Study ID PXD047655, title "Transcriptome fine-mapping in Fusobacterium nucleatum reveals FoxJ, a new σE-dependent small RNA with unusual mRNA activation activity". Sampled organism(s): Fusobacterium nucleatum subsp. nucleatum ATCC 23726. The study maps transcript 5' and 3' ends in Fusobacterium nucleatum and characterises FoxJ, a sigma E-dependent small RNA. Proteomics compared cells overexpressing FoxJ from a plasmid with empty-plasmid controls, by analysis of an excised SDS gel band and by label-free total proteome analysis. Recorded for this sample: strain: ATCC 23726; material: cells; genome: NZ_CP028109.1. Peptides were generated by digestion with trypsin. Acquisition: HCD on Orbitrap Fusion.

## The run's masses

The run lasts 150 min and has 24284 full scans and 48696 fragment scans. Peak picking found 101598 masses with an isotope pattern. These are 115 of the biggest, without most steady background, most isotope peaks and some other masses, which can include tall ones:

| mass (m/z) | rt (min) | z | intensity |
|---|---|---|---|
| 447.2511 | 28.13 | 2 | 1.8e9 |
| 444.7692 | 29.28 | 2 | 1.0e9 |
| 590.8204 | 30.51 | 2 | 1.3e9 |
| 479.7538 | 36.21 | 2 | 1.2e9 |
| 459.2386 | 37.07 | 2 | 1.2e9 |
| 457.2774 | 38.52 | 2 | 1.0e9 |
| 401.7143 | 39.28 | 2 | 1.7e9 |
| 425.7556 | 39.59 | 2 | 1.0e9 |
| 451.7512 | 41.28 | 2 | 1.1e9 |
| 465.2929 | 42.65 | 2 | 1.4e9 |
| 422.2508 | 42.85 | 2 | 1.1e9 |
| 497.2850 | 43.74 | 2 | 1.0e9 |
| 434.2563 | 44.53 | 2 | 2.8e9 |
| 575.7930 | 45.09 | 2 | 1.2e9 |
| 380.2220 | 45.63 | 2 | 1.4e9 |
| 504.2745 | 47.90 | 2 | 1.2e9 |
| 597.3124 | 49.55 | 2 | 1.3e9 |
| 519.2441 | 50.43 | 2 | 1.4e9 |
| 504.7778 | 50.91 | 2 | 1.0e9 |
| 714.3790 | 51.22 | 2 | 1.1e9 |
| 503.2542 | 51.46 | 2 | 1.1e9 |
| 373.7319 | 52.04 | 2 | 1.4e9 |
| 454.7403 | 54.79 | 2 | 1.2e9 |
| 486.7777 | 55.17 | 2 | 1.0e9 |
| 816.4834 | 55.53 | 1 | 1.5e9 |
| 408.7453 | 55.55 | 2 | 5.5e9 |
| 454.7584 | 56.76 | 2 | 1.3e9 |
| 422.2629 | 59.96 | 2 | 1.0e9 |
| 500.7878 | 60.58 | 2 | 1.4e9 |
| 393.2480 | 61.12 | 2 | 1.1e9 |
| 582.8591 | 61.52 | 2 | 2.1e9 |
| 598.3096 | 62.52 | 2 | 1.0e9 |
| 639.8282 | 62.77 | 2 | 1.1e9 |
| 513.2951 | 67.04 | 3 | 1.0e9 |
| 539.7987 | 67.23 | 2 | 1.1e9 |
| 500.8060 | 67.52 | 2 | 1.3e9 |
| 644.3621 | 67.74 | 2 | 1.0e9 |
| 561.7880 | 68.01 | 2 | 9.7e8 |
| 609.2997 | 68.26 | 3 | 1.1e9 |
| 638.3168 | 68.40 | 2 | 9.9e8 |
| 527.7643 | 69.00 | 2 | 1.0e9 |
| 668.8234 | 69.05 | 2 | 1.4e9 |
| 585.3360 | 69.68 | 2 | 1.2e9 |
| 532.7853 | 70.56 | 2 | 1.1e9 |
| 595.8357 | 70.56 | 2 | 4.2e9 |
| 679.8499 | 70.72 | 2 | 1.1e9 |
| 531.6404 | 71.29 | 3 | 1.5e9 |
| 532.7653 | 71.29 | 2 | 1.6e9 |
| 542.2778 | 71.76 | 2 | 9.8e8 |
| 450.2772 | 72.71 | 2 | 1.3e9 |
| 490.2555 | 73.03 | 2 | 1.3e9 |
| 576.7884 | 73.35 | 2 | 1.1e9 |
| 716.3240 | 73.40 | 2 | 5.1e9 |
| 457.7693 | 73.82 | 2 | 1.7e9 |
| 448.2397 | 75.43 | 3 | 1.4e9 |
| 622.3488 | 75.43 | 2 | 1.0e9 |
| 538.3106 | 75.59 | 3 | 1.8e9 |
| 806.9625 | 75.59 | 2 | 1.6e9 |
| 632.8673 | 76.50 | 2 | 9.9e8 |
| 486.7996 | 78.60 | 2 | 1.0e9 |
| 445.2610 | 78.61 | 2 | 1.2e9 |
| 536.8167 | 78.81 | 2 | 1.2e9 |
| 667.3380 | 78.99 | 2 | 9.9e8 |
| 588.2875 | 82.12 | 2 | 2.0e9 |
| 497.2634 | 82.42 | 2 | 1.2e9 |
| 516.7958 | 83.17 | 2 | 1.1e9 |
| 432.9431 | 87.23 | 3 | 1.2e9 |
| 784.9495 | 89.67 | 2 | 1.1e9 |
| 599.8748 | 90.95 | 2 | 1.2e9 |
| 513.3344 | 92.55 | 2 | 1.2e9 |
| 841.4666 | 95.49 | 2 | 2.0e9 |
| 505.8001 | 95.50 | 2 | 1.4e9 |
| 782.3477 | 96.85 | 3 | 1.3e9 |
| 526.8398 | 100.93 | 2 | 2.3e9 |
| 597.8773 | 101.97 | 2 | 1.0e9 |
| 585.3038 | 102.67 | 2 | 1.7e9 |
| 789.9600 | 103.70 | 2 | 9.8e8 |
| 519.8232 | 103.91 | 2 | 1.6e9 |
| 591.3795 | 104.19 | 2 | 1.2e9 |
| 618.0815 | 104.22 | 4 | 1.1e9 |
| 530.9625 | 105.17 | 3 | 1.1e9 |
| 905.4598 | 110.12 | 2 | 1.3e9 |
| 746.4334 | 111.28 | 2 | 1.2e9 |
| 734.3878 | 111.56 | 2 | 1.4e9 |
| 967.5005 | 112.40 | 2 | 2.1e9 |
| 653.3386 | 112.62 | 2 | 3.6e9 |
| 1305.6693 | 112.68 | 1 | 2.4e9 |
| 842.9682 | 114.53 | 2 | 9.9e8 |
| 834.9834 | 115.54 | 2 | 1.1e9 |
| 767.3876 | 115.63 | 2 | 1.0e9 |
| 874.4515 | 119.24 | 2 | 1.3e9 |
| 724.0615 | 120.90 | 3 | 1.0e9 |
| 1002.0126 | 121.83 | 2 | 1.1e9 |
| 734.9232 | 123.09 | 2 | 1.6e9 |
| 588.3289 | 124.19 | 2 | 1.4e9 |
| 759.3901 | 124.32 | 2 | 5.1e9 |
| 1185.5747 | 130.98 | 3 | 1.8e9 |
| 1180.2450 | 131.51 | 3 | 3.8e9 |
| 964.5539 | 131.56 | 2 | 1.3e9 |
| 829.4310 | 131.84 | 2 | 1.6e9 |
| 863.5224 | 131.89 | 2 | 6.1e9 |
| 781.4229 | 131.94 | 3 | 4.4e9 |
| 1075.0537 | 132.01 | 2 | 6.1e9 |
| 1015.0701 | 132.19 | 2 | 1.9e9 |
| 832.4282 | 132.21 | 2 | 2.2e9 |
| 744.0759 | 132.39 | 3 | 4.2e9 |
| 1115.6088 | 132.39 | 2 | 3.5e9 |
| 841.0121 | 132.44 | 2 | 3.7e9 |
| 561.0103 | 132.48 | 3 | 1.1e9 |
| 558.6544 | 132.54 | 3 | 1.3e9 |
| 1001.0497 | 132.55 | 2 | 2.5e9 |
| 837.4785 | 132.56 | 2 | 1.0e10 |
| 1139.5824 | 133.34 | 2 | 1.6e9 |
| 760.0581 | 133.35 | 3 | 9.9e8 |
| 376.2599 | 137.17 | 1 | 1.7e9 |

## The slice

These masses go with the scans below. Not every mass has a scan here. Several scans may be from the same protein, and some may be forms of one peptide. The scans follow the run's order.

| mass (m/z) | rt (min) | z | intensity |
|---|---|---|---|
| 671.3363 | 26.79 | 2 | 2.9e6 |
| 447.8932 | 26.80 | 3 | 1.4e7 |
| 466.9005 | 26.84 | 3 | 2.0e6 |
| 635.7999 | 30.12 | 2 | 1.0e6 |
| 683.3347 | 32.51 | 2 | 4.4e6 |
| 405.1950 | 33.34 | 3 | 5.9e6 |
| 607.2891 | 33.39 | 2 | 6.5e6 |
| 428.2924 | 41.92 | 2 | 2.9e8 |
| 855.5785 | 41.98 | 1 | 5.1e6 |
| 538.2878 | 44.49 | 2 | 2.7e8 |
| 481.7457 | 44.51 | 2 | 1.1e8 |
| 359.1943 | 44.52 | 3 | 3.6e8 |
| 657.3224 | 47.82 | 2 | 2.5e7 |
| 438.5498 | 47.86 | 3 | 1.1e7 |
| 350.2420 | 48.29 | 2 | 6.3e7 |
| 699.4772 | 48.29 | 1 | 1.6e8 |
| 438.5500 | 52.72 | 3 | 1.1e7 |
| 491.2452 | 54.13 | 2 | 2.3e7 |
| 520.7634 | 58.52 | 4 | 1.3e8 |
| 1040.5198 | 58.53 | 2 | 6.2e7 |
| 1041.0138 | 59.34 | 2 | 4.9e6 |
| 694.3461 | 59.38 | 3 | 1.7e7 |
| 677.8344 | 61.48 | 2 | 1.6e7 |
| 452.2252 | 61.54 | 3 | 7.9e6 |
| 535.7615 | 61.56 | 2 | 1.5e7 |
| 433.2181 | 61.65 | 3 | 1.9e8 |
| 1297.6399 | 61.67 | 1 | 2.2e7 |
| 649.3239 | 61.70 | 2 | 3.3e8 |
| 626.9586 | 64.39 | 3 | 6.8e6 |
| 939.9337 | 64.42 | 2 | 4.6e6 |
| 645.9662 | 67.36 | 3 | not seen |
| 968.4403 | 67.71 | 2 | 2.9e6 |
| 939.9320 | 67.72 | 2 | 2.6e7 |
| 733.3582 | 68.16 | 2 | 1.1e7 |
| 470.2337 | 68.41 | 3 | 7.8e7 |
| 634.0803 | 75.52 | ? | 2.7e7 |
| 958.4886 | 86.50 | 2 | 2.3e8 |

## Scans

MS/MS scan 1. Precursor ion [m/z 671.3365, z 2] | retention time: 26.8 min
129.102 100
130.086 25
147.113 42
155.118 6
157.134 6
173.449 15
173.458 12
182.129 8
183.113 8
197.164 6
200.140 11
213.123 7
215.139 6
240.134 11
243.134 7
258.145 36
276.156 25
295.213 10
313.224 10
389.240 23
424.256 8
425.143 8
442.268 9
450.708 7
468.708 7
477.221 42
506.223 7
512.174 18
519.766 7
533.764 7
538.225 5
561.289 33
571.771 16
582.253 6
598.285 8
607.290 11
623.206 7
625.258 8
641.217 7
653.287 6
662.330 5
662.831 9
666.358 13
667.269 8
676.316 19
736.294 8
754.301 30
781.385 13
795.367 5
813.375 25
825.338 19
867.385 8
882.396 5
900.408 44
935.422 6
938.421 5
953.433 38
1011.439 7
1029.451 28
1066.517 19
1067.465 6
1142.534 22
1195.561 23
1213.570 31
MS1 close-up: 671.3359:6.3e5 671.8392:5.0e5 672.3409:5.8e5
Identified fragments: {"y1 +K": 147.11, "y2 +E": 276.16, "y3 +I": 389.24, "y5 +GD": 561.29, "y6 +D": 676.32, "y7 +H": 813.38, "y8 +S": 900.41, "y8(2+)": 450.71, "y9 +E": 1029.45, "y10 +L": 1142.53, "y10(2+)": 571.77, "y11 +A": 1213.57, "y11(2+)": 607.29, "b2 +KA": 200.14, "b3 +L": 313.22, "b4 +E": 442.27, "b6 +SH": 666.36, "b7 +D": 781.39, "b9 +GD": 953.43, "b9(2+)": 477.22, "b10 +I": 1066.52, "b10(2+)": 533.76, "b11 +E": 1195.56, "b11(2+)": 598.29, "y1-H2O": 129.10, "y1-NH3": 130.09, "y2-H2O": 258.15, "y7-H2O": 795.37, "y8-H2O": 882.40, "y9-H2O": 1011.44, "y9-H2O(2+)": 506.22, "b2-H2O": 182.13, "b2-NH3": 183.11, "b3-H2O": 295.21, "b4-H2O": 424.26, "b9-H2O": 935.42, "b9-NH3(2+)": 468.71, "parent-H2O(2+)": 662.33, "int(LE-CO)": 215.14, "int(LE)": 243.13, "int(HDGD)": 425.14}
Best hit: KALESHDGDIEK (0.99)
Protein: Elongation factor Ts (tsf, Q8R600)

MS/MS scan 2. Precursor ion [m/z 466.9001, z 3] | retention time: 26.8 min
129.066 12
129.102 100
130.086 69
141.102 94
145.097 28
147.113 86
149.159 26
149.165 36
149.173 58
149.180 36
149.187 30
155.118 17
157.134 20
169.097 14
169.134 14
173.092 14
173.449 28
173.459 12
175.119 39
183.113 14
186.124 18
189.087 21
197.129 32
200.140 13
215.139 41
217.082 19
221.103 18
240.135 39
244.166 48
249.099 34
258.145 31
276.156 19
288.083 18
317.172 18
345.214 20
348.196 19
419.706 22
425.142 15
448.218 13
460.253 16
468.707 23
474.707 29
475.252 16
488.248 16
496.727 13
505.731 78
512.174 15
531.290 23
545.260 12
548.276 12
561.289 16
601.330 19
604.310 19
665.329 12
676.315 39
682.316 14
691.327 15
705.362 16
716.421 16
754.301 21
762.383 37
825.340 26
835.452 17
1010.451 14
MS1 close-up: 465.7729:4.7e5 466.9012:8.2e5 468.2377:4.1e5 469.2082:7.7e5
Relative to scan 1, this peptide measures about 57.02 Da heavier. The peaks in common include scan 1's b2, y1, y2, y5 and y6. Shifted by that mass, divided by the ion's charge: that scan's b9 to 1010.45, b9(2+) to 505.73.
Identified fragments: {"y1 +K": 147.11, "y2 +E": 276.16, "y5 +GDI": 561.29, "y6 +D": 676.32, "b2 +KA": 200.14, "b7(2+)": 419.71, "b8(2+) +G": 448.22, "b9 +D": 1010.45, "b9(2+)": 505.73, "y1-H2O": 129.10, "y1-NH3": 130.09, "y2-H2O": 258.15, "b2-NH3": 183.11, "b6-H2O": 705.36, "b9-H2O(2+)": 496.73, "int(DGD)": 288.08}
Best hit: KALESH(+57.02)DGDIEK (0.60); or K(+57.02)ALESHDGDIEK (0.10); or other (0.30)
Same sequence; the site is what is uncertain.
Protein: Elongation factor Ts (tsf, Q8R600), if the peptide is right

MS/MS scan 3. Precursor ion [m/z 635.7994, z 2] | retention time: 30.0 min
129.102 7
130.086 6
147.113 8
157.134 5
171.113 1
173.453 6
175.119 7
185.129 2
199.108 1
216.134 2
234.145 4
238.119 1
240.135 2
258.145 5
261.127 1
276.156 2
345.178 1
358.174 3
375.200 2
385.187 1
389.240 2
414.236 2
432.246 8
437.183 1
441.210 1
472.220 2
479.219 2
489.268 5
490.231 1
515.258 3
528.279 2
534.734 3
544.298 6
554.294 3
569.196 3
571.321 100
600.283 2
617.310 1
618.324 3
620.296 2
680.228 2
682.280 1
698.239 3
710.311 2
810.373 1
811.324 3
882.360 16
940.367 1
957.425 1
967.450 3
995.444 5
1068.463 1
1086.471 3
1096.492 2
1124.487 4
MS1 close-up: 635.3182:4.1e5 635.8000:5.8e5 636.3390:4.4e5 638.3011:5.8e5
Against scan 1, the neutral mass is about 71.07 Da lighter. The peaks in common include scan 1's y1, y2 and y3. Shifted by that mass: that scan's b7 to 710.31 (b6 here), b9 to 882.36 (b8 here), b10 to 995.44 (b9 here), b11 to 1124.49 (b10 here).
Identified fragments: {"y1 +K": 147.11, "y2 +E": 276.16, "y3 +I": 389.24, "y8": 957.43, "y8(2+)": 479.22, "y9 +E": 1086.47, "y10(2+) +L": 600.28, "b2 +AL": 185.13, "b6": 710.31, "b8 +GD": 882.36, "b9 +I": 995.44, "b10 +E": 1124.49, "y1-H2O": 129.10, "y1-NH3": 130.09, "y2-H2O": 258.15, "y9-H2O": 1068.46, "y9-H2O(2+)": 534.73, "a2": 157.13, "a9": 967.45, "a10": 1096.49}
Best hit: ALESH(+57.02)DGDIEK (0.70); or other (0.30)
Protein: Elongation factor Ts (tsf, Q8R600), if the peptide is right

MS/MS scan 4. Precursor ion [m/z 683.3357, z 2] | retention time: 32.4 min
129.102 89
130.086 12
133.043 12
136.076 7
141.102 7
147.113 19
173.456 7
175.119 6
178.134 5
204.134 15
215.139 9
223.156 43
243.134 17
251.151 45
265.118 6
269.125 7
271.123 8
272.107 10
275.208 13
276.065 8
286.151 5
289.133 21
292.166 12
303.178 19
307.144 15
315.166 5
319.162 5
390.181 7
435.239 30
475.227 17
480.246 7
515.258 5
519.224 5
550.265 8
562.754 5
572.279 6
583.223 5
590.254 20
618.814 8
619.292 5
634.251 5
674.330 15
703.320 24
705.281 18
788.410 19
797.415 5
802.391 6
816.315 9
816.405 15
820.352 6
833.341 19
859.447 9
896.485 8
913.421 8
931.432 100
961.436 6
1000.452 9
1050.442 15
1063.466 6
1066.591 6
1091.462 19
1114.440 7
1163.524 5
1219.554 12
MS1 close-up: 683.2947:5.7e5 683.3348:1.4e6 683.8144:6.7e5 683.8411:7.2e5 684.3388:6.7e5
Identified fragments: {"y1 +K": 147.11, "y2 +K": 275.21, "y3 +C(+57.02)": 435.24, "y4 +D": 550.27, "y11(2+)": 618.81, "b2 +ER": 286.15, "b5 +TGA": 515.26, "b6 +G": 572.28, "b7 +M": 703.32, "b8 +L": 816.41, "b9 +D": 931.43, "b10 +C(+57.02)": 1091.46, "b11 +K": 1219.55, "y1-H2O": 129.10, "y1-NH3": 130.09, "b2-NH3": 269.13, "b9-H2O": 913.42, "a8": 788.41, "a10": 1063.47, "parent-H2O(2+)": 674.33, "Imm-C(cam)": 133.04}
Best hit: ERTGAGMLDC(+57.02)KK (0.99)
Protein: Elongation factor Ts (tsf, Q8R600)

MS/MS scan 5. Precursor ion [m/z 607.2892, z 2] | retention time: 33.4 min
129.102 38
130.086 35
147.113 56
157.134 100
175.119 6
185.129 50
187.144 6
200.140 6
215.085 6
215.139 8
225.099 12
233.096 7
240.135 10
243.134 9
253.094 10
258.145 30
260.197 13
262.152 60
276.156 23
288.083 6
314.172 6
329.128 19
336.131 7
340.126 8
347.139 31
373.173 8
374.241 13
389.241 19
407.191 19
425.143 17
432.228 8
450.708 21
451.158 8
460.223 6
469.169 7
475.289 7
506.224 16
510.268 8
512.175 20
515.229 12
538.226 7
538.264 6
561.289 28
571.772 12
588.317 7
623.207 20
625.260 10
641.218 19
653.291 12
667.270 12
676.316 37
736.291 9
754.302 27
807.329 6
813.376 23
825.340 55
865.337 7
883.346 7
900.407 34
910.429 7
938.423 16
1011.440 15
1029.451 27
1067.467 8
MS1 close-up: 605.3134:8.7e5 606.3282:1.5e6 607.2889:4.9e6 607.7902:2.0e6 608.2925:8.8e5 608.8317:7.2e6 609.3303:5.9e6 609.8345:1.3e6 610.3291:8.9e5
Against scan 1, the neutral mass is about 128.09 Da lighter. Recurring here: that scan's y3, y5, y6, y7, y8, y8(2+), y9 and y10(2+). Moved by the same mass: that scan's b3 to 185.13 (b2 here), b4 to 314.17 (b3 here), b6 to 538.26 (b5 here), b7 to 653.29 (b6 here), b9 to 825.34 (b8 here).
Identified fragments: {"y1 +K": 147.11, "y2 +E": 276.16, "y3 +I": 389.24, "y5 +GD": 561.29, "y6 +D": 676.32, "y7 +H": 813.38, "y7(2+)": 407.19, "y8 +S": 900.41, "y8(2+)": 450.71, "y9 +E": 1029.45, "y9(2+)": 515.23, "y10(2+) +L": 571.77, "b2 +AL": 185.13, "b3 +E": 314.17, "b5 +SH": 538.26, "b6 +D": 653.29, "b8 +GD": 825.34, "b9 +I": 938.42, "b10 +E": 1067.47, "y1-H2O": 129.10, "y1-NH3": 130.09, "y2-H2O": 258.15, "y9-H2O": 1011.44, "y9-H2O(2+)": 506.22, "b8-H2O": 807.33, "a2": 157.13, "a5": 510.27, "a9": 910.43, "int(LE-CO)": 215.14, "int(SH)": 225.10, "int(LE)": 243.13, "int(HD)": 253.09, "int(DGD)": 288.08, "int(SHD)": 340.13, "int(HDGD)": 425.14, "int(ESHD)": 469.17}
Best hit: ALESHDGDIEK (0.99)
Protein: Elongation factor Ts (tsf, Q8R600)

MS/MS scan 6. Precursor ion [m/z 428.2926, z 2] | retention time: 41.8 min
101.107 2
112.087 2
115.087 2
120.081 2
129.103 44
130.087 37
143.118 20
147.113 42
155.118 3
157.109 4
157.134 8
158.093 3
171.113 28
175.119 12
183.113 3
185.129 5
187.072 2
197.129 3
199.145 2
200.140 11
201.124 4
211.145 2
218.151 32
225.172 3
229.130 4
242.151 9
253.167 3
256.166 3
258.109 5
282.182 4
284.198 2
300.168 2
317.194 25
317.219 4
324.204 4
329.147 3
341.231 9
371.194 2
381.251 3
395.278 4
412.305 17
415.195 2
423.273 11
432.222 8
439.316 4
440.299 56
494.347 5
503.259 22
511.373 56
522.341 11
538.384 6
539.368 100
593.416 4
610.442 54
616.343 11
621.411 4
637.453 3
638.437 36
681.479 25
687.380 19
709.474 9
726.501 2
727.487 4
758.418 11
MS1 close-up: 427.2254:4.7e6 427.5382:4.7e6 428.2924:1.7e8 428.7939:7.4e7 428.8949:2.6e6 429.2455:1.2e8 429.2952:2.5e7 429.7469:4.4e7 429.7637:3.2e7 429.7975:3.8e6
Identified fragments: {"y1 +K": 147.11, "y2 +A": 218.15, "y3 +V": 317.22, "b3 +RLA": 341.23, "b4 +V": 440.30, "b5 +V": 539.37, "b6 +V": 638.44, "b7 +A": 709.47, "y1-H2O": 129.10, "y1-NH3": 130.09, "y2-H2O": 200.14, "y2-NH3": 201.12, "b2-NH3": 253.17, "b3-NH3": 324.20, "b4-NH3": 423.27, "b5-NH3": 522.34, "b6-NH3": 621.41, "a4": 412.31, "a5": 511.37, "a6": 610.44, "a7": 681.48, "int(AV-CO)": 143.12, "int(LA-CO)": 157.13, "int(AV)": 171.11, "int(LA)": 185.13, "int(VV)": 199.15, "int(LAV)": 284.20, "Imm-K": 101.11, "Imm-R-NH3": 112.09}
Best hit: RLAVVVAK (0.99)
Protein: Elongation factor Ts (tsf, Q8R600)

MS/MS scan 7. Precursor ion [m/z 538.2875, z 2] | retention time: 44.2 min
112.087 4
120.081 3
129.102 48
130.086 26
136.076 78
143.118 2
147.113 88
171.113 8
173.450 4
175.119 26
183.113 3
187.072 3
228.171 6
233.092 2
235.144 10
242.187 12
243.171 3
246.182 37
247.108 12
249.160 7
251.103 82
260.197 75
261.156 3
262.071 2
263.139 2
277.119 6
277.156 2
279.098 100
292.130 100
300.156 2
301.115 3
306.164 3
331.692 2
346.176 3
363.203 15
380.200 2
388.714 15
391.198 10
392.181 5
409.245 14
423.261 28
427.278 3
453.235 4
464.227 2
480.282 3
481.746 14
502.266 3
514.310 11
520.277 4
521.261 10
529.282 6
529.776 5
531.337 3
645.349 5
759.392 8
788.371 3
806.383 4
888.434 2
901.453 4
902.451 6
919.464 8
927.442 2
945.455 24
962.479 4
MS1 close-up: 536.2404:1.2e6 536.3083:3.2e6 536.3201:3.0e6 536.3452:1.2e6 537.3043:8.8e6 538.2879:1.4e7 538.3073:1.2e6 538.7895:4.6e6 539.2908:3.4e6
Identified fragments: {"y1 +R": 175.12, "y4 +SLR": 531.34, "y5(2+) +M": 331.69, "y6(2+) +N": 388.71, "y7(2+) +E": 453.24, "y8 +G": 962.48, "y8(2+)": 481.75, "b2 +IG": 171.11, "b3 +E": 300.16, "b8": 901.45, "y3-NH3": 427.28, "y4-NH3": 514.31, "y5-NH3": 645.35, "y6-NH3": 759.39, "y6-NH3(2+)": 380.20, "y7-NH3": 888.43, "y8-NH3": 945.46, "a2": 143.12, "parent-H2O(2+)": 529.28, "parent-NH3(2+)": 529.78, "Imm-R-NH3": 112.09}
Best hit: IGENMSLRR (0.99)
Protein: Elongation factor Ts (tsf, Q8R600)

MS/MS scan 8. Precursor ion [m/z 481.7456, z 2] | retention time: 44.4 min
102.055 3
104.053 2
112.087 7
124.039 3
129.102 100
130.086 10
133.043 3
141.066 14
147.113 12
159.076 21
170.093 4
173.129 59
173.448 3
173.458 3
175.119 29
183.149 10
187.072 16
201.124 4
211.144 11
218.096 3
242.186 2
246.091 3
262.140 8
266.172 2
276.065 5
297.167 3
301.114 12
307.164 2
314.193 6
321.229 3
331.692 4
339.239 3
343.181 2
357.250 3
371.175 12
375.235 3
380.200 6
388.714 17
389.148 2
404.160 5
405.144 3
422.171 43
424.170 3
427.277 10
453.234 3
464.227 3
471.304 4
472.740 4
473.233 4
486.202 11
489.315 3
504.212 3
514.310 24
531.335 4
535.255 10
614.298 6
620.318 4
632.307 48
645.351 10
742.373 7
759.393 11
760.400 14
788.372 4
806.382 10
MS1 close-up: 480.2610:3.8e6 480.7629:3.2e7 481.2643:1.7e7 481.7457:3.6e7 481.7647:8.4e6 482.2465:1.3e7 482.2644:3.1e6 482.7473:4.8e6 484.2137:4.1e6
Against scan 7, the neutral mass is about 113.08 Da lighter. The two peak together, so the shorter may have broken off the longer in the ion source. The peaks in common include scan 7's y1, y4, y5(2+), y6(2+) and y7(2+). Shifted by that mass: that scan's b3 to 187.07 (b2 here), b8 to 788.37 (b7 here).
Identified fragments: {"y1 +R": 175.12, "y4 +SLR": 531.34, "y4(2+)": 266.17, "y5(2+) +M": 331.69, "y6(2+) +N": 388.71, "y7(2+) +E": 453.23, "b2 +GE": 187.07, "b3 +N": 301.11, "b7": 788.37, "y2-NH3": 314.19, "y3-NH3": 427.28, "y4-NH3": 514.31, "y5-NH3": 645.35, "y6-NH3": 759.39, "y6-NH3(2+)": 380.20, "a2": 159.08, "parent-H2O(2+)": 472.74, "parent-NH3(2+)": 473.23, "Imm-E": 102.06, "Imm-M": 104.05, "Imm-R-NH3": 112.09}
Best hit: GENMSLRR (0.99)
Protein: Elongation factor Ts (tsf, Q8R600)

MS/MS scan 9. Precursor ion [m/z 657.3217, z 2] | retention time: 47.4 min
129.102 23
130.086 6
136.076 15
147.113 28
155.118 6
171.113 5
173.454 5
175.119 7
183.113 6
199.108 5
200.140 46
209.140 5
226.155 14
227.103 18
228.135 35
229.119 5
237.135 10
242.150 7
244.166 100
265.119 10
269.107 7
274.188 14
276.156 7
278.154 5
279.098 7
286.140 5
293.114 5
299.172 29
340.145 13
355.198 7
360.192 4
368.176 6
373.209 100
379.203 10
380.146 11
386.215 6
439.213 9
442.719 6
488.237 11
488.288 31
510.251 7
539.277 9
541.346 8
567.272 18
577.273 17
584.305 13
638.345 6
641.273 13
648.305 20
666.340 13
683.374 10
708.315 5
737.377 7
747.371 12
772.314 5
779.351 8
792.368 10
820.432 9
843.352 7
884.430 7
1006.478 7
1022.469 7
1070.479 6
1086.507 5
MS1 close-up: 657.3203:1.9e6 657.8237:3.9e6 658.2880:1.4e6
Identified fragments: {"y1 +K": 147.11, "y2 +P": 244.17, "y6": 648.31, "y7 +V": 747.37, "y8 +H": 884.43, "y8(2+)": 442.72, "y10 +AM": 1086.51, "b2 +NI": 228.14, "b3 +A": 299.17, "b5 +MH": 567.27, "b6 +V": 666.34, "b7 +A": 737.38, "b10 +AM(+15.99)D": 1070.48, "y1-H2O": 129.10, "y1-NH3": 130.09, "y2-H2O": 226.16, "y6-CH4SO": 584.31, "y7-CH4SO": 683.37, "y8-CH4SO": 820.43, "b10-CH4SO": 1006.48, "a2": 200.14, "a5": 539.28, "a6": 638.35, "int(VA)": 171.11, "int(HV-CO)": 209.14, "int(HV)": 237.14, "int(VAA)": 242.15, "int(MH)": 269.11, "int(AMH)": 340.15, "int(MHV)": 368.18, "int(AMHV)": 439.21}
Best hit: NIAMHVAAM(+15.99)DPK (0.99)
Protein: Elongation factor Ts (tsf, Q8R600)

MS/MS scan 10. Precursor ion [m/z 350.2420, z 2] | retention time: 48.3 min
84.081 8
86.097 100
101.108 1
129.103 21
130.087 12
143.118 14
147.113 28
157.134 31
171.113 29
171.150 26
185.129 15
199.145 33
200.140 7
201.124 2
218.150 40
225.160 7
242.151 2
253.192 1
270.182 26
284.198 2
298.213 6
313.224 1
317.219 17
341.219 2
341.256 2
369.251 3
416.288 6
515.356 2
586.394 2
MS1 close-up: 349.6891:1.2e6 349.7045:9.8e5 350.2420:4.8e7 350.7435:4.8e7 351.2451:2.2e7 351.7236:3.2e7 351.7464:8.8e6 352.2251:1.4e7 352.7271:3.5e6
Relative to scan 6, this peptide measures about 156.10 Da lighter. The peaks in common include scan 6's y1, y2 and y3. Shifted by that mass: that scan's b3 to 185.13 (b2 here), b4 to 284.20 (b3 here).
Identified fragments: {"y1 +K": 147.11, "y2 +A": 218.15, "y3 +V": 317.22, "y4 +V": 416.29, "y5 +V": 515.36, "y6 +A": 586.39, "b2 +LA": 185.13, "b3 +V": 284.20, "y1-H2O": 129.10, "y1-NH3": 130.09, "y2-H2O": 200.14, "y2-NH3": 201.12, "a2": 157.13, "int(AV-CO)": 143.12, "int(AV)": 171.11, "int(VV-CO)": 171.15, "int(VV)": 199.15, "int(AVV)": 270.18, "int(VVV)": 298.21, "int(AVVV)": 369.25, "Imm-K-NH3": 84.08, "Imm-L/I": 86.10, "Imm-K": 101.11}
Best hit: LAVVVAK (0.99)
Protein: Elongation factor Ts (tsf, Q8R600)

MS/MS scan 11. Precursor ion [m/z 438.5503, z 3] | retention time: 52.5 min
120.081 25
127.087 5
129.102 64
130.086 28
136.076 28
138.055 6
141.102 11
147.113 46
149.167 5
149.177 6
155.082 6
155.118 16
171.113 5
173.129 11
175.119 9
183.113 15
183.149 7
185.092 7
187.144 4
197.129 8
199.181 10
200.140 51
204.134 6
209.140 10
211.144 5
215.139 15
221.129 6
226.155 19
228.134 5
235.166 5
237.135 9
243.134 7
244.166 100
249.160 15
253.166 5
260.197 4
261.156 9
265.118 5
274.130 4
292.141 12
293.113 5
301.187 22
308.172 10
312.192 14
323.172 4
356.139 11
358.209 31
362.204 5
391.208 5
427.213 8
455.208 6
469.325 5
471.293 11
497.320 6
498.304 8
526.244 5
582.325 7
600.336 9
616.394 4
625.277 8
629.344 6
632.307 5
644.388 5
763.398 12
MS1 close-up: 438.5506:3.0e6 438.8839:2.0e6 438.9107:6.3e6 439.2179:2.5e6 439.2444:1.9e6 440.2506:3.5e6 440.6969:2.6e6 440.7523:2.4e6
The same neutral mass as scan 9, at another charge, but 5 min later. A modification may sit on another residue here, which would move the fragments between the two sites. The peaks in common include that scan's b2, y1 and y2.
Identified fragments: {"y1 +K": 147.11, "y2 +P": 244.17, "y6": 632.31, "b2 +NI": 228.13, "y1-H2O": 129.10, "y1-NH3": 130.09, "y2-H2O": 226.16, "a2": 200.14, "int(HVA)": 308.17, "int(AM(+15.99)H)": 356.14, "int(AM(+15.99)HV)": 455.21}
Best hit: NIAM(+15.99)HVAAMDPK (0.85); or other (0.15)
Protein: Elongation factor Ts (tsf, Q8R600)
Further peaks fit a co-eluting peptide: IYEIGPGK, 2+, precursor 438.75. Ions: y2 204.13, y3 301.19, y4 358.21, y5 471.29, y6 600.34, y7 763.40

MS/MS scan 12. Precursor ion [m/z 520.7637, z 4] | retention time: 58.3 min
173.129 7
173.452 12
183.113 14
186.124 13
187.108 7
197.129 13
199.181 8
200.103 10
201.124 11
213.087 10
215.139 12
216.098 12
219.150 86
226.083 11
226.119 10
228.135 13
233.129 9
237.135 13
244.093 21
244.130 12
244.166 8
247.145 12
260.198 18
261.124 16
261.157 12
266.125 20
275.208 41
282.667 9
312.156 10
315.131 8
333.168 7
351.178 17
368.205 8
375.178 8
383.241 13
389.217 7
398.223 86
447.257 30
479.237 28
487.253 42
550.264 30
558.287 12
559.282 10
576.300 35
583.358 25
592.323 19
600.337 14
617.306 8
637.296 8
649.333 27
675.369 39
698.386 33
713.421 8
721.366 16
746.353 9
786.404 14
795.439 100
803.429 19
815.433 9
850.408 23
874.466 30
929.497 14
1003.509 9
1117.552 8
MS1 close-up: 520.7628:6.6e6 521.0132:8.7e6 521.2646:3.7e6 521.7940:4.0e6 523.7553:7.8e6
Identified fragments: {"y2 +KK": 275.21, "y4 +GD": 447.26, "y5 +E": 576.30, "y6 +V": 675.37, "y7 +Q": 803.43, "y8 +A": 874.47, "y9 +E": 1003.51, "y10 +N": 1117.55, "y10(2+)": 559.28, "b3 +NVH": 351.18, "b4 +Q": 479.24, "b5 +L": 592.32, "b6 +E": 721.37, "b7 +E": 850.41, "y3-NH3(2+)": 187.11, "y5-H2O": 558.29, "y7-NH3": 786.40, "b3-H2O": 333.17, "a2": 186.12, "int(NEA)": 315.13}
Best hit: NVHQLEELNEAQVEGDKK (0.99)
Protein: Elongation factor Ts (tsf, Q8R600)

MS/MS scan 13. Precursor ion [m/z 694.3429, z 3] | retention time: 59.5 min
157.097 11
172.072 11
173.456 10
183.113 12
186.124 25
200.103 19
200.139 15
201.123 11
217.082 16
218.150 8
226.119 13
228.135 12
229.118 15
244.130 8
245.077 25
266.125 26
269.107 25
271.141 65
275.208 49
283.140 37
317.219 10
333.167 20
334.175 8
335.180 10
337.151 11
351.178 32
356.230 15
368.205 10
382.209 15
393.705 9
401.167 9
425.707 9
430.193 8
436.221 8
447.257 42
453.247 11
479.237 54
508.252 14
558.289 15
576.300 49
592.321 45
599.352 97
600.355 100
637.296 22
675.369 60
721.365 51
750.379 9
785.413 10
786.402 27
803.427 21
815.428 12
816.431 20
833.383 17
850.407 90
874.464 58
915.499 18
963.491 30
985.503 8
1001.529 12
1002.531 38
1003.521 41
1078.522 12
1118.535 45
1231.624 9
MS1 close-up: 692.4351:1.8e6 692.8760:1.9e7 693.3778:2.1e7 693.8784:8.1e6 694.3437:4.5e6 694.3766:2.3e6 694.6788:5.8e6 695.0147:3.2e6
Relative to scan 12, this peptide measures about 0.98 Da heavier. Recurring here: scan 12's b6, b7, y2, y4, y5, y6, y7 and y8. Moved by the same mass: scan 12's y10 to 1118.54.
Identified fragments: {"y2 +KK": 275.21, "y4 +GD": 447.26, "y5 +E": 576.30, "y6 +V": 675.37, "y7 +Q": 803.43, "y8 +A": 874.46, "y10 +N(+0.98)E": 1118.54, "y11 +L": 1231.62, "b3 +NVH": 351.18, "b4 +Q": 479.24, "b5 +L": 592.32, "b6 +E": 721.37, "b7 +E": 850.41, "b7(2+)": 425.71, "b8 +L": 963.49, "b9 +N(+0.98)": 1078.52, "y5-H2O": 558.29, "y7-H2O": 785.41, "y7-NH3": 786.40, "y7-NH3(2+)": 393.71, "y9-H2O": 985.50, "b3-H2O": 333.17, "b7-NH3": 833.38, "a2": 186.12, "int(AQ)": 200.10, "int(QV-CO)": 200.14, "int(LN(+0.98)-CO)": 201.12, "int(N(+0.98)E-CO)": 217.08, "int(QV)": 228.14, "int(LN(+0.98))": 229.12, "int(DK)": 244.13, "int(N(+0.98)E)": 245.08, "int(HQ)": 266.13, "int(VEGD)": 401.17, "int(EGDK)": 430.19, "int(HQLE)": 508.25}
Best hit: NVHQLEELN(+0.98)EAQVEGDKK (0.99)
Protein: Elongation factor Ts (tsf, Q8R600)

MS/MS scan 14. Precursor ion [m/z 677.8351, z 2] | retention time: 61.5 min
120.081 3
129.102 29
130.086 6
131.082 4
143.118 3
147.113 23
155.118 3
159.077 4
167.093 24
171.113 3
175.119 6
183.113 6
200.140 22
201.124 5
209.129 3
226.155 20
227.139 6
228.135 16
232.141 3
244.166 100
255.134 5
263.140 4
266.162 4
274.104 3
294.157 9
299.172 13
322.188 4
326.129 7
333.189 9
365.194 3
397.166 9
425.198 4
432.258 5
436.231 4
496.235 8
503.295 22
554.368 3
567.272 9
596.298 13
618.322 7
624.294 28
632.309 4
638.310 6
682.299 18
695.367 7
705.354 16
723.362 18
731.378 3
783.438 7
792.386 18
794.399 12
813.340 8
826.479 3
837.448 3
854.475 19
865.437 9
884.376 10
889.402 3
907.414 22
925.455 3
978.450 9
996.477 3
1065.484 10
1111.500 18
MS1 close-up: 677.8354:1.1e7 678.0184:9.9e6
Against scan 11, the neutral mass is about 41.03 Da heavier. Shared peaks include that scan's b2, y1, y2 and y6.
Identified fragments: {"y1 +K": 147.11, "y2 +P": 244.17, "y6": 632.31, "y7 +V": 731.38, "y8 +H(+57.02)": 925.46, "b2 +NI": 228.14, "b3 +A": 299.17, "b5 +MH(+57.02)": 624.29, "b6 +V": 723.36, "b7 +A": 794.40, "b8 +A": 865.44, "b9 +M": 996.48, "b10 +D": 1111.50, "y1-H2O": 129.10, "y1-NH3": 130.09, "y2-H2O": 226.16, "y2-NH3": 227.14, "b6-H2O": 705.35, "a2": 200.14, "a5": 596.30, "a6": 695.37, "int(VA-CO)": 143.12, "int(VA)": 171.11, "int(H(+57.02)V-CO)": 266.16, "int(H(+57.02)V)": 294.16, "int(MH(+57.02))": 326.13, "int(H(+57.02)VA)": 365.19, "int(AMH(+57.02))": 397.17, "int(MH(+57.02)V)": 425.20, "int(H(+57.02)VAA)": 436.23, "int(AMH(+57.02)V)": 496.24}
Best hit: NIAMH(+57.02)VAAMDPK (0.90)
Protein: Elongation factor Ts (tsf, Q8R600)

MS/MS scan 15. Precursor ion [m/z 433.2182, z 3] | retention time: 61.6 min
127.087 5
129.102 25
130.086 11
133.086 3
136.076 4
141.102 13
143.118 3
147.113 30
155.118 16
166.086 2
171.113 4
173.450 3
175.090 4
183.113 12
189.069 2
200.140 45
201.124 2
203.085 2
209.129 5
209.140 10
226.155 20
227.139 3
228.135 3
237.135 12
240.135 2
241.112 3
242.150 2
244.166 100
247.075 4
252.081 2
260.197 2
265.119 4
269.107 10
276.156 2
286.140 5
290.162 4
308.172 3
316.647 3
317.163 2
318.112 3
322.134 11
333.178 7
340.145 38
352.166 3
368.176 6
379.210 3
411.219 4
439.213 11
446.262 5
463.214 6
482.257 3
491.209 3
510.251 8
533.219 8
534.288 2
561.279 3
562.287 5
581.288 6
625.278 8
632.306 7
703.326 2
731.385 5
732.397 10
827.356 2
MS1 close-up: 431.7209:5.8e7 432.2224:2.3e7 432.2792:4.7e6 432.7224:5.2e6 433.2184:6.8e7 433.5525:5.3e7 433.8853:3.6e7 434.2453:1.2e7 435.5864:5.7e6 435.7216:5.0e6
Compared with scan 14, this peptide measures about 57.02 Da lighter. Recurring here: scan 14's b2, y1, y2, y6 and y7.
Identified fragments: {"y1 +K": 147.11, "y2 +P": 244.17, "y5 +AMD": 561.28, "y6 +A": 632.31, "y7 +V": 731.39, "b2 +NI": 228.14, "y1-H2O": 129.10, "y1-NH3": 130.09, "y2-H2O": 226.16, "y2-NH3": 227.14, "a2": 200.14, "int(VAA)": 242.15, "int(HVA)": 308.17, "int(AMD)": 318.11, "int(AMH)": 340.15, "int(MHV)": 368.18, "int(HVAA)": 379.21, "int(AMHV)": 439.21}
Best hit: NIAMHVAAMDPK (0.98)
Protein: Elongation factor Ts (tsf, Q8R600)

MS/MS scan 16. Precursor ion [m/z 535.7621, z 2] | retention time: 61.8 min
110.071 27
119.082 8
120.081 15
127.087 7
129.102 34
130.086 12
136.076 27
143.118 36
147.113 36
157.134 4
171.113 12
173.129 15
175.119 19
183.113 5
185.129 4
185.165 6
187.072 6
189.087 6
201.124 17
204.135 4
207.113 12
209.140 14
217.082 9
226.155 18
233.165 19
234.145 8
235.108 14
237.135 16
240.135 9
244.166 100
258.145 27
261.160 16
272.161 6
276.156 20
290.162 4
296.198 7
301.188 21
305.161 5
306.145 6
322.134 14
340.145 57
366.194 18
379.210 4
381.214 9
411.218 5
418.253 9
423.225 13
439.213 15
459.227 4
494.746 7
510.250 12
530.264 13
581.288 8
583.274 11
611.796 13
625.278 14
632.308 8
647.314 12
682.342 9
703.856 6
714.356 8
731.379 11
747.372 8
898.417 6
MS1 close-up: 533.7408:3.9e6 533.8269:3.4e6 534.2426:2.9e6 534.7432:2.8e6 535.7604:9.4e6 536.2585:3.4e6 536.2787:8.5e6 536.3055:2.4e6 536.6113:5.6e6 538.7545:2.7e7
Relative to scan 15, this peptide measures about 227.12 Da lighter. The peaks in common include that scan's y1, y2, y6 and y7.
Identified fragments: {"y1 +K": 147.11, "y2 +P": 244.17, "y6": 632.31, "y7 +V": 731.38, "y7(2+)": 366.19, "b3 +AMH": 340.15, "b4 +V": 439.21, "b5 +A": 510.25, "b6 +A": 581.29, "y1-H2O": 129.10, "y1-NH3": 130.09, "y2-H2O": 226.16, "y7-NH3": 714.36, "b3-H2O": 322.13, "a4": 411.22, "int(HVAA)": 379.21, "Imm-H": 110.07}
Best hit: AMHVAAMDPK (0.99)
Protein: Elongation factor Ts (tsf, Q8R600)

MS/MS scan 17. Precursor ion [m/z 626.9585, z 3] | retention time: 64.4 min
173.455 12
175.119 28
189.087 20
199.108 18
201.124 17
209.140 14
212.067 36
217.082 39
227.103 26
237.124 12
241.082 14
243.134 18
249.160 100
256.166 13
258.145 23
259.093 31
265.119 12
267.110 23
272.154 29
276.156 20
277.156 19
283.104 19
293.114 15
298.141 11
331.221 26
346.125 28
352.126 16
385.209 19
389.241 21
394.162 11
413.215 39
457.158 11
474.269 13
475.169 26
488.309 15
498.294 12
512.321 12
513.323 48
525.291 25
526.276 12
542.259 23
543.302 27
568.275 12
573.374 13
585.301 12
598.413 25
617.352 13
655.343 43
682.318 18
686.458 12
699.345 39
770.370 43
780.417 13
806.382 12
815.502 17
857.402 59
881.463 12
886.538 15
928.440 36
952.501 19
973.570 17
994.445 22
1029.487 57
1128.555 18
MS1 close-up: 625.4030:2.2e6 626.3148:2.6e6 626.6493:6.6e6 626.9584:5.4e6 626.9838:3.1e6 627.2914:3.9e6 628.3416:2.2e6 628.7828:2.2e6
Identified fragments: {"y2 +EK": 276.16, "y3 +H": 413.22, "y4 +E": 542.26, "y5 +L": 655.34, "y6 +D": 770.37, "y7 +S": 857.40, "y8 +A": 928.44, "y9 +T": 1029.49, "y10 +V": 1128.56, "b2 +YL": 277.16, "y2-H2O": 258.15, "a2": 249.16, "int(SEE)": 346.13, "int(SEEE)": 475.17}
Best hit: YLSEEEVTASDLEHEK (0.99)
Protein: Elongation factor Ts (tsf, Q8R600)
Further peaks fit a co-eluting peptide: KVDNQNPEATYEVLEK, 3+, precursor 626.32. Ions: y3 389.24, y4 488.31, b5 585.30, y5 617.35, b6 699.35, y6 780.42, y7 881.46, y8 952.50

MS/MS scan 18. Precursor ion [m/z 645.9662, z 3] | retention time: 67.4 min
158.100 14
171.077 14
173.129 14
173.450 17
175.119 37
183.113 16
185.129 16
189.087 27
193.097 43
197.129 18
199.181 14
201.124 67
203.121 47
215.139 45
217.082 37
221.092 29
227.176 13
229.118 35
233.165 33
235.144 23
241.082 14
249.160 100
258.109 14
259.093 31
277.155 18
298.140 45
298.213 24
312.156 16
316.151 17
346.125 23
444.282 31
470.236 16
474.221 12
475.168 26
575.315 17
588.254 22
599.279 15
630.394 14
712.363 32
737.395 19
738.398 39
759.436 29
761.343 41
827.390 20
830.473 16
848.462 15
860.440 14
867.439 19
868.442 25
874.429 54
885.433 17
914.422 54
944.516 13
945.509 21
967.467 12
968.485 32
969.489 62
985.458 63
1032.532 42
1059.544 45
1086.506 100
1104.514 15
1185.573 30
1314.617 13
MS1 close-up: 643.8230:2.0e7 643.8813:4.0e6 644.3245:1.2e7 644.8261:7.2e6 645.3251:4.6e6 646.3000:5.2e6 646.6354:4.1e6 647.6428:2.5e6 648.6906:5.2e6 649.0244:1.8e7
Compared with scan 17, this peptide measures about 57.02 Da heavier. The peaks in common include that scan's b2. Shifted by that mass: scan 17's y3 to 470.24, y4 to 599.28, y5 to 712.36, y6 to 827.39, y7 to 914.42.
Identified fragments: {"y3 +H(+57.02)EK": 470.24, "y4 +E": 599.28, "y5 +L": 712.36, "y6 +D": 827.39, "y7 +S": 914.42, "y8 +A": 985.46, "y9 +T": 1086.51, "y10 +V": 1185.57, "y11 +E": 1314.62, "b2 +YL": 277.16, "a2": 249.16, "int(SDL-H2O)": 298.14, "int(SDL)": 316.15, "int(SEE)": 346.13, "int(SEEE)": 475.17}
Best hit: YLSEEEVTASDLEH(+57.02)EK (0.70); or other (0.30)
Protein: Elongation factor Ts (tsf, Q8R600), if the peptide is right

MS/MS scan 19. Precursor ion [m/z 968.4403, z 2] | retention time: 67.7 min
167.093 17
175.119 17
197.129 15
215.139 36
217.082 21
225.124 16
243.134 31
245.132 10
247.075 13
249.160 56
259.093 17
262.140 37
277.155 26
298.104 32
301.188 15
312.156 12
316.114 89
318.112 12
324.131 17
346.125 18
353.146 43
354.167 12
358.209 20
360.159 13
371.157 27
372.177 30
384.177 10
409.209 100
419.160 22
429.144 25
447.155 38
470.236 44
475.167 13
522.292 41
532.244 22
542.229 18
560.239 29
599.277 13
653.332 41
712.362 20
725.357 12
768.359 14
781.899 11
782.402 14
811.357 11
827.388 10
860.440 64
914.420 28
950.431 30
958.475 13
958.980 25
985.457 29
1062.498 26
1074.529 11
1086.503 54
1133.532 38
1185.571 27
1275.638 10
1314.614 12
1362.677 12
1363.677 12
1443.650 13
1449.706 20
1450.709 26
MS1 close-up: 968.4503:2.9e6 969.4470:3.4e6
Against scan 17, this peptide measures about 57.01 Da heavier. Shared peaks include scan 17's b2. Moved by the same mass: that scan's y3 to 470.24, y4 to 599.28, y5 to 712.36, y6 to 827.39, y7 to 914.42.
Identified fragments: {"y3 +H(+57.02)EK": 470.24, "y4 +E": 599.28, "y5 +L": 712.36, "y6 +D": 827.39, "y7 +S": 914.42, "y8 +A": 985.46, "y9 +T": 1086.50, "y10 +V": 1185.57, "y11 +E": 1314.61, "y12 +E": 1443.65, "b2 +YL": 277.16, "a2": 249.16, "int(SEE)": 346.13, "int(SEEE)": 475.17}
Best hit: YLSEEEVTASDLEH(+57.02)EK (0.70); or other (0.30)
Protein: Elongation factor Ts (tsf, Q8R600), if the peptide is right

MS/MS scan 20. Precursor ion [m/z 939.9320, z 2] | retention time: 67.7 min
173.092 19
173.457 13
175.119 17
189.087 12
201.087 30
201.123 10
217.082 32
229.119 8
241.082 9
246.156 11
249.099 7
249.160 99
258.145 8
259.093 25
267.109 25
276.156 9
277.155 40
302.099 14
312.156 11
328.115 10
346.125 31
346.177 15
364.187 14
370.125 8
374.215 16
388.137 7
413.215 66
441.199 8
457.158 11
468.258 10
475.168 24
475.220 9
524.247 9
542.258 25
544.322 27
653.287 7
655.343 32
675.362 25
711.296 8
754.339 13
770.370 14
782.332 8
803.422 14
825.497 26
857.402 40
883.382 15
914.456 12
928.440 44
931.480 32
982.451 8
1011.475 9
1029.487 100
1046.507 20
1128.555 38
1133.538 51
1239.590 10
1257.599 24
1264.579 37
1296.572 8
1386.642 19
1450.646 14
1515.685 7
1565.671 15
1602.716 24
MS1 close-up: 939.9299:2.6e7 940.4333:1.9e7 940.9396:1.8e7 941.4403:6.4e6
The same neutral mass as scan 17, in a different charge state, but 3 min later. The peaks in common include scan 17's y3, y4, y5, y6, y7, y8, y9 and y10.
Identified fragments: {"y2 +EK": 276.16, "y3 +H": 413.22, "y4 +E": 542.26, "y5 +L": 655.34, "y6 +D": 770.37, "y7 +S": 857.40, "y8 +A": 928.44, "y9 +T": 1029.49, "y10 +V": 1128.56, "y11 +E": 1257.60, "y12 +E": 1386.64, "y13 +E": 1515.69, "y14 +S": 1602.72, "b2 +YL": 277.16, "b3 +S": 364.19, "y2-H2O": 258.15, "y4-H2O": 524.25, "y9-H2O": 1011.48, "y11-H2O": 1239.59, "b3-H2O": 346.18, "b4-H2O": 475.22, "a2": 249.16, "int(TA)": 173.09, "int(SE-CO)": 189.09, "int(LS)": 201.12, "int(SE)": 217.08, "int(EV)": 229.12, "int(EE-H2O)": 241.08, "int(EH-H2O)": 249.10, "int(EE)": 259.09, "int(EH)": 267.11, "int(SEE-H2O)": 328.12, "int(SEE)": 346.13, "int(EEE-H2O)": 370.13, "int(EEE)": 388.14, "int(SEEE)": 475.17}
Best hit: YLSEEEVTASDLEHEK (0.99)
Protein: Elongation factor Ts (tsf, Q8R600)
Further peaks fit a co-eluting peptide: AEIDGEMSDQQMGLQAR, 2+, precursor 939.92. Ions: y1 175.12, b2 201.09, y2 246.16, y3 374.22, y5 544.32, y6 675.36, y7 803.42, y8 931.48, y9 1046.51, y10 1133.54, y11 1264.58, y13 1450.65, y14 1565.67

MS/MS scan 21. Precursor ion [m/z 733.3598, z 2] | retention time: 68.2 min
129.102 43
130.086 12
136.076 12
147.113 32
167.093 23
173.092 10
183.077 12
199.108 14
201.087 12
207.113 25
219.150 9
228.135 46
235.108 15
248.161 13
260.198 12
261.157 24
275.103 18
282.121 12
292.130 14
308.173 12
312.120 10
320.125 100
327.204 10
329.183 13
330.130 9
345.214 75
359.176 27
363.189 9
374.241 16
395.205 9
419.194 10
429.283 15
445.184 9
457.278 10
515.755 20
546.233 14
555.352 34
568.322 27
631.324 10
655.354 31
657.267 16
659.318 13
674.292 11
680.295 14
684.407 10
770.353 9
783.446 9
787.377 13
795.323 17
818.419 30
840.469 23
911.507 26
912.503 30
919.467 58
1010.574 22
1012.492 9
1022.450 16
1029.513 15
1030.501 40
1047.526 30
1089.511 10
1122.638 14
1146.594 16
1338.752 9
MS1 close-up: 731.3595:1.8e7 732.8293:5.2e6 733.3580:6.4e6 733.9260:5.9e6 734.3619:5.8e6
Identified fragments: {"y1 +K": 147.11, "y3 +GG": 261.16, "y4 +L": 374.24, "y5 +H(+57.02)": 568.32, "y6 +S": 655.35, "y7 +Y": 818.42, "y8 +T": 919.47, "y9 +Q": 1047.53, "y10 +V": 1146.59, "b3 +DGF": 320.13, "b4 +V": 419.19, "y1-H2O": 129.10, "y1-NH3": 130.09, "y9-H2O": 1029.51, "y9-NH3": 1030.50, "y9-NH3(2+)": 515.76, "a3": 292.13, "int(LGG)": 228.14, "int(VQT)": 329.18, "int(SH(+57.02)L)": 395.21, "int(YSH(+57.02))": 445.18, "int(TYSH(+57.02))": 546.23, "Imm-Y": 136.08}
Best hit: DGFVQTYSH(+57.02)LGGK (0.90)
Protein: Elongation factor Ts (tsf, Q8R600)

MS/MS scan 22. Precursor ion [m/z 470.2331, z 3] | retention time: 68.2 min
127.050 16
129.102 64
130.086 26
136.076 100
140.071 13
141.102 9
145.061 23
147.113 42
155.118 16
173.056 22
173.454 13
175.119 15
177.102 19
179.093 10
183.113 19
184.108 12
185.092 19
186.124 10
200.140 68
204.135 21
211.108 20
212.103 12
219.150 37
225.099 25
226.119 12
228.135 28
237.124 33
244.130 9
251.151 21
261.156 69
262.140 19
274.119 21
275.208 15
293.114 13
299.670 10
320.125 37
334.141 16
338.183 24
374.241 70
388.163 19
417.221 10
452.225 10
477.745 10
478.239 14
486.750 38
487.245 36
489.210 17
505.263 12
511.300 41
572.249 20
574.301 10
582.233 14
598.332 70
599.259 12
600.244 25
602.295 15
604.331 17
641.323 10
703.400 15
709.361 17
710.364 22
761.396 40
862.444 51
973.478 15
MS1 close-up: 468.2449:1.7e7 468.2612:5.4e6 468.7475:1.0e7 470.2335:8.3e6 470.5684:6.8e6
Relative to scan 21, this peptide measures about 57.03 Da lighter. Shared peaks include scan 21's b3, y1, y3 and y4. Shifted by that mass: that scan's y5 to 511.30, y6 to 598.33, y7 to 761.40, y8 to 862.44.
Identified fragments: {"y1 +K": 147.11, "y2 +G": 204.14, "y3 +G": 261.16, "y4 +L": 374.24, "y5 +H": 511.30, "y6 +S": 598.33, "y6(2+)": 299.67, "y7 +Y": 761.40, "y8 +T": 862.44, "b2 +DG": 173.06, "b3 +F": 320.13, "y1-H2O": 129.10, "y1-NH3": 130.09, "y2-H2O": 186.12, "y3-NH3": 244.13, "y9-NH3": 973.48, "y9-H2O(2+)": 486.75, "y9-NH3(2+)": 487.25, "a2": 145.06, "int(VQ-CO)": 200.14, "int(SH)": 225.10, "int(VQ)": 228.14, "int(HL)": 251.15, "int(SHL)": 338.18, "int(YSH)": 388.16, "int(TYSH)": 489.21, "Imm-Y": 136.08}
Best hit: DGFVQTYSHLGGK (0.99)
Protein: Elongation factor Ts (tsf, Q8R600)

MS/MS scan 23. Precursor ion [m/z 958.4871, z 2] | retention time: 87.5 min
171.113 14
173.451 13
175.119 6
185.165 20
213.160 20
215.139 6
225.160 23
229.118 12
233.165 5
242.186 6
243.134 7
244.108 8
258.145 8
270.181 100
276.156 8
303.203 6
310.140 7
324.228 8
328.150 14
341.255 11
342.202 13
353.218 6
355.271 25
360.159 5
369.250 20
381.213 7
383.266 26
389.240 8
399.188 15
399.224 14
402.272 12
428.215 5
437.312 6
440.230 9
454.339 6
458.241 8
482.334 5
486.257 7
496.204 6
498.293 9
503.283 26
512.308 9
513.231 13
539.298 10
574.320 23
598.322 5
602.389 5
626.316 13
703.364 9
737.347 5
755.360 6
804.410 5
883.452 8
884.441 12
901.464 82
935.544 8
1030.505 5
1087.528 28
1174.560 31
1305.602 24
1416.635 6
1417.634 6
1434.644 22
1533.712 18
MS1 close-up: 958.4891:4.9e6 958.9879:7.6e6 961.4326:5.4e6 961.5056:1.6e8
Identified fragments: {"y2 +EK": 276.16, "y3 +L": 389.24, "y4 +N": 503.28, "y5 +A": 574.32, "y6 +E": 703.36, "y7 +T": 804.41, "y8 +P": 901.46, "y9 +E": 1030.51, "y10 +G": 1087.53, "y11 +S": 1174.56, "y12 +M": 1305.60, "y13 +E": 1434.64, "y14 +V": 1533.71, "b2 +LG": 171.11, "b3 +V": 270.18, "b4 +I": 383.27, "b5 +V": 482.33, "y2-H2O": 258.15, "y4-NH3": 486.26, "y8-H2O": 883.45, "y8-NH3": 884.44, "y13-H2O": 1416.64, "a3": 242.19, "a4": 355.27, "a5": 454.34, "int(VI-CO)": 185.17, "int(VI)": 213.16, "int(LE-CO)": 215.14, "int(VE)": 229.12, "int(LE)": 243.13, "int(EPT-H2O)": 310.14, "int(EPT)": 328.15, "int(IVE)": 342.20, "int(VEM)": 360.16, "int(GVIV)": 369.25, "int(PTEA)": 399.19, "int(EANL)": 428.22, "int(PTEAN)": 513.23, "int(PTEANL)": 626.32, "y13-H2O M+1": 1417.63}
Best hit: LGVIVEMSGEPTEANLEK (0.99)
Protein: Elongation factor Ts (tsf, Q8R600)

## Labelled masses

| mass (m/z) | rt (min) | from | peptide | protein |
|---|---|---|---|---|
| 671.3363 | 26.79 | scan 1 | KALESHDGDIEK | tsf |
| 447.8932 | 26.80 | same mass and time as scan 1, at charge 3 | KALESHDGDIEK | tsf |
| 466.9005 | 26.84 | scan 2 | KALESH(+57.02)DGDIEK (uncertain) | tsf, if the peptide is right |
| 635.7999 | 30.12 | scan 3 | ALESH(+57.02)DGDIEK (uncertain) | tsf, if the peptide is right |
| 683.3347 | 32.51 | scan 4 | ERTGAGMLDC(+57.02)KK | tsf |
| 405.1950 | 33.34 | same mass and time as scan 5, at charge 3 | ALESHDGDIEK | tsf |
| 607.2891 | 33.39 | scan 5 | ALESHDGDIEK | tsf |
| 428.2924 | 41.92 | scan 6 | RLAVVVAK | tsf |
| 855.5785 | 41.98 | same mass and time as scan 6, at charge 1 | RLAVVVAK | tsf |
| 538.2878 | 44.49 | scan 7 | IGENMSLRR | tsf |
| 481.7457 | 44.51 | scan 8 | GENMSLRR | tsf |
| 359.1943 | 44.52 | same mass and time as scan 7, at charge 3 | IGENMSLRR | tsf |
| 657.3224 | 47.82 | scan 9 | NIAMHVAAM(+15.99)DPK | tsf |
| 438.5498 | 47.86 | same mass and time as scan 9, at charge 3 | NIAMHVAAM(+15.99)DPK | tsf |
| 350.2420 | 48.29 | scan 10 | LAVVVAK | tsf |
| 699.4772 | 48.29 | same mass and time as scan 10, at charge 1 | LAVVVAK | tsf |
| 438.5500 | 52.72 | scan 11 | NIAM(+15.99)HVAAMDPK | tsf |
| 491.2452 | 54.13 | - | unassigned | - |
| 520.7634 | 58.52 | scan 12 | NVHQLEELNEAQVEGDKK | tsf |
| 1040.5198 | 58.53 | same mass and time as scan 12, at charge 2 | NVHQLEELNEAQVEGDKK | tsf |
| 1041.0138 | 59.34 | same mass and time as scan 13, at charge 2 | NVHQLEELN(+0.98)EAQVEGDKK | tsf |
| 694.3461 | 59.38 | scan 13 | NVHQLEELN(+0.98)EAQVEGDKK | tsf |
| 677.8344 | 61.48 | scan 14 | NIAMH(+57.02)VAAMDPK | tsf |
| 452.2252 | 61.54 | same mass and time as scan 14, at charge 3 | NIAMH(+57.02)VAAMDPK | tsf |
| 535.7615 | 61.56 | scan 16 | AMHVAAMDPK | tsf |
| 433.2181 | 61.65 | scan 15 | NIAMHVAAMDPK | tsf |
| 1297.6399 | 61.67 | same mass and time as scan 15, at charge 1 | NIAMHVAAMDPK | tsf |
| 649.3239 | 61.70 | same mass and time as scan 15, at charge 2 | NIAMHVAAMDPK | tsf |
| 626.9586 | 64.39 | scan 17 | YLSEEEVTASDLEHEK | tsf |
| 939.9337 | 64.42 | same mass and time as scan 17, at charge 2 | YLSEEEVTASDLEHEK | tsf |
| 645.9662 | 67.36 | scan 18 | YLSEEEVTASDLEH(+57.02)EK (uncertain) | tsf, if the peptide is right |
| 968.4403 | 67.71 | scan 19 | YLSEEEVTASDLEH(+57.02)EK (uncertain) | tsf, if the peptide is right |
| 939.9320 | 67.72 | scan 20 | YLSEEEVTASDLEHEK | tsf |
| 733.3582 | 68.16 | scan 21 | DGFVQTYSH(+57.02)LGGK | tsf |
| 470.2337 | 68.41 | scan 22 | DGFVQTYSHLGGK | tsf |
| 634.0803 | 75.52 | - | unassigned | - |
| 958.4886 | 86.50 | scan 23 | LGVIVEMSGEPTEANLEK | tsf |

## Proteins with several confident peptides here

- Scans 1, 4, 5, 6, 7, 8, 9, 10, 11, 12, 13, 14, 15, 16, 17, 20, 21, 22 and 23: 13 peptides of Elongation factor Ts (tsf, Q8R600). These scans cover residues 14-36, 106-123, 135-181 and 184-211 of its 297 residues. Scans 2, 3, 18 and 19 may belong here too.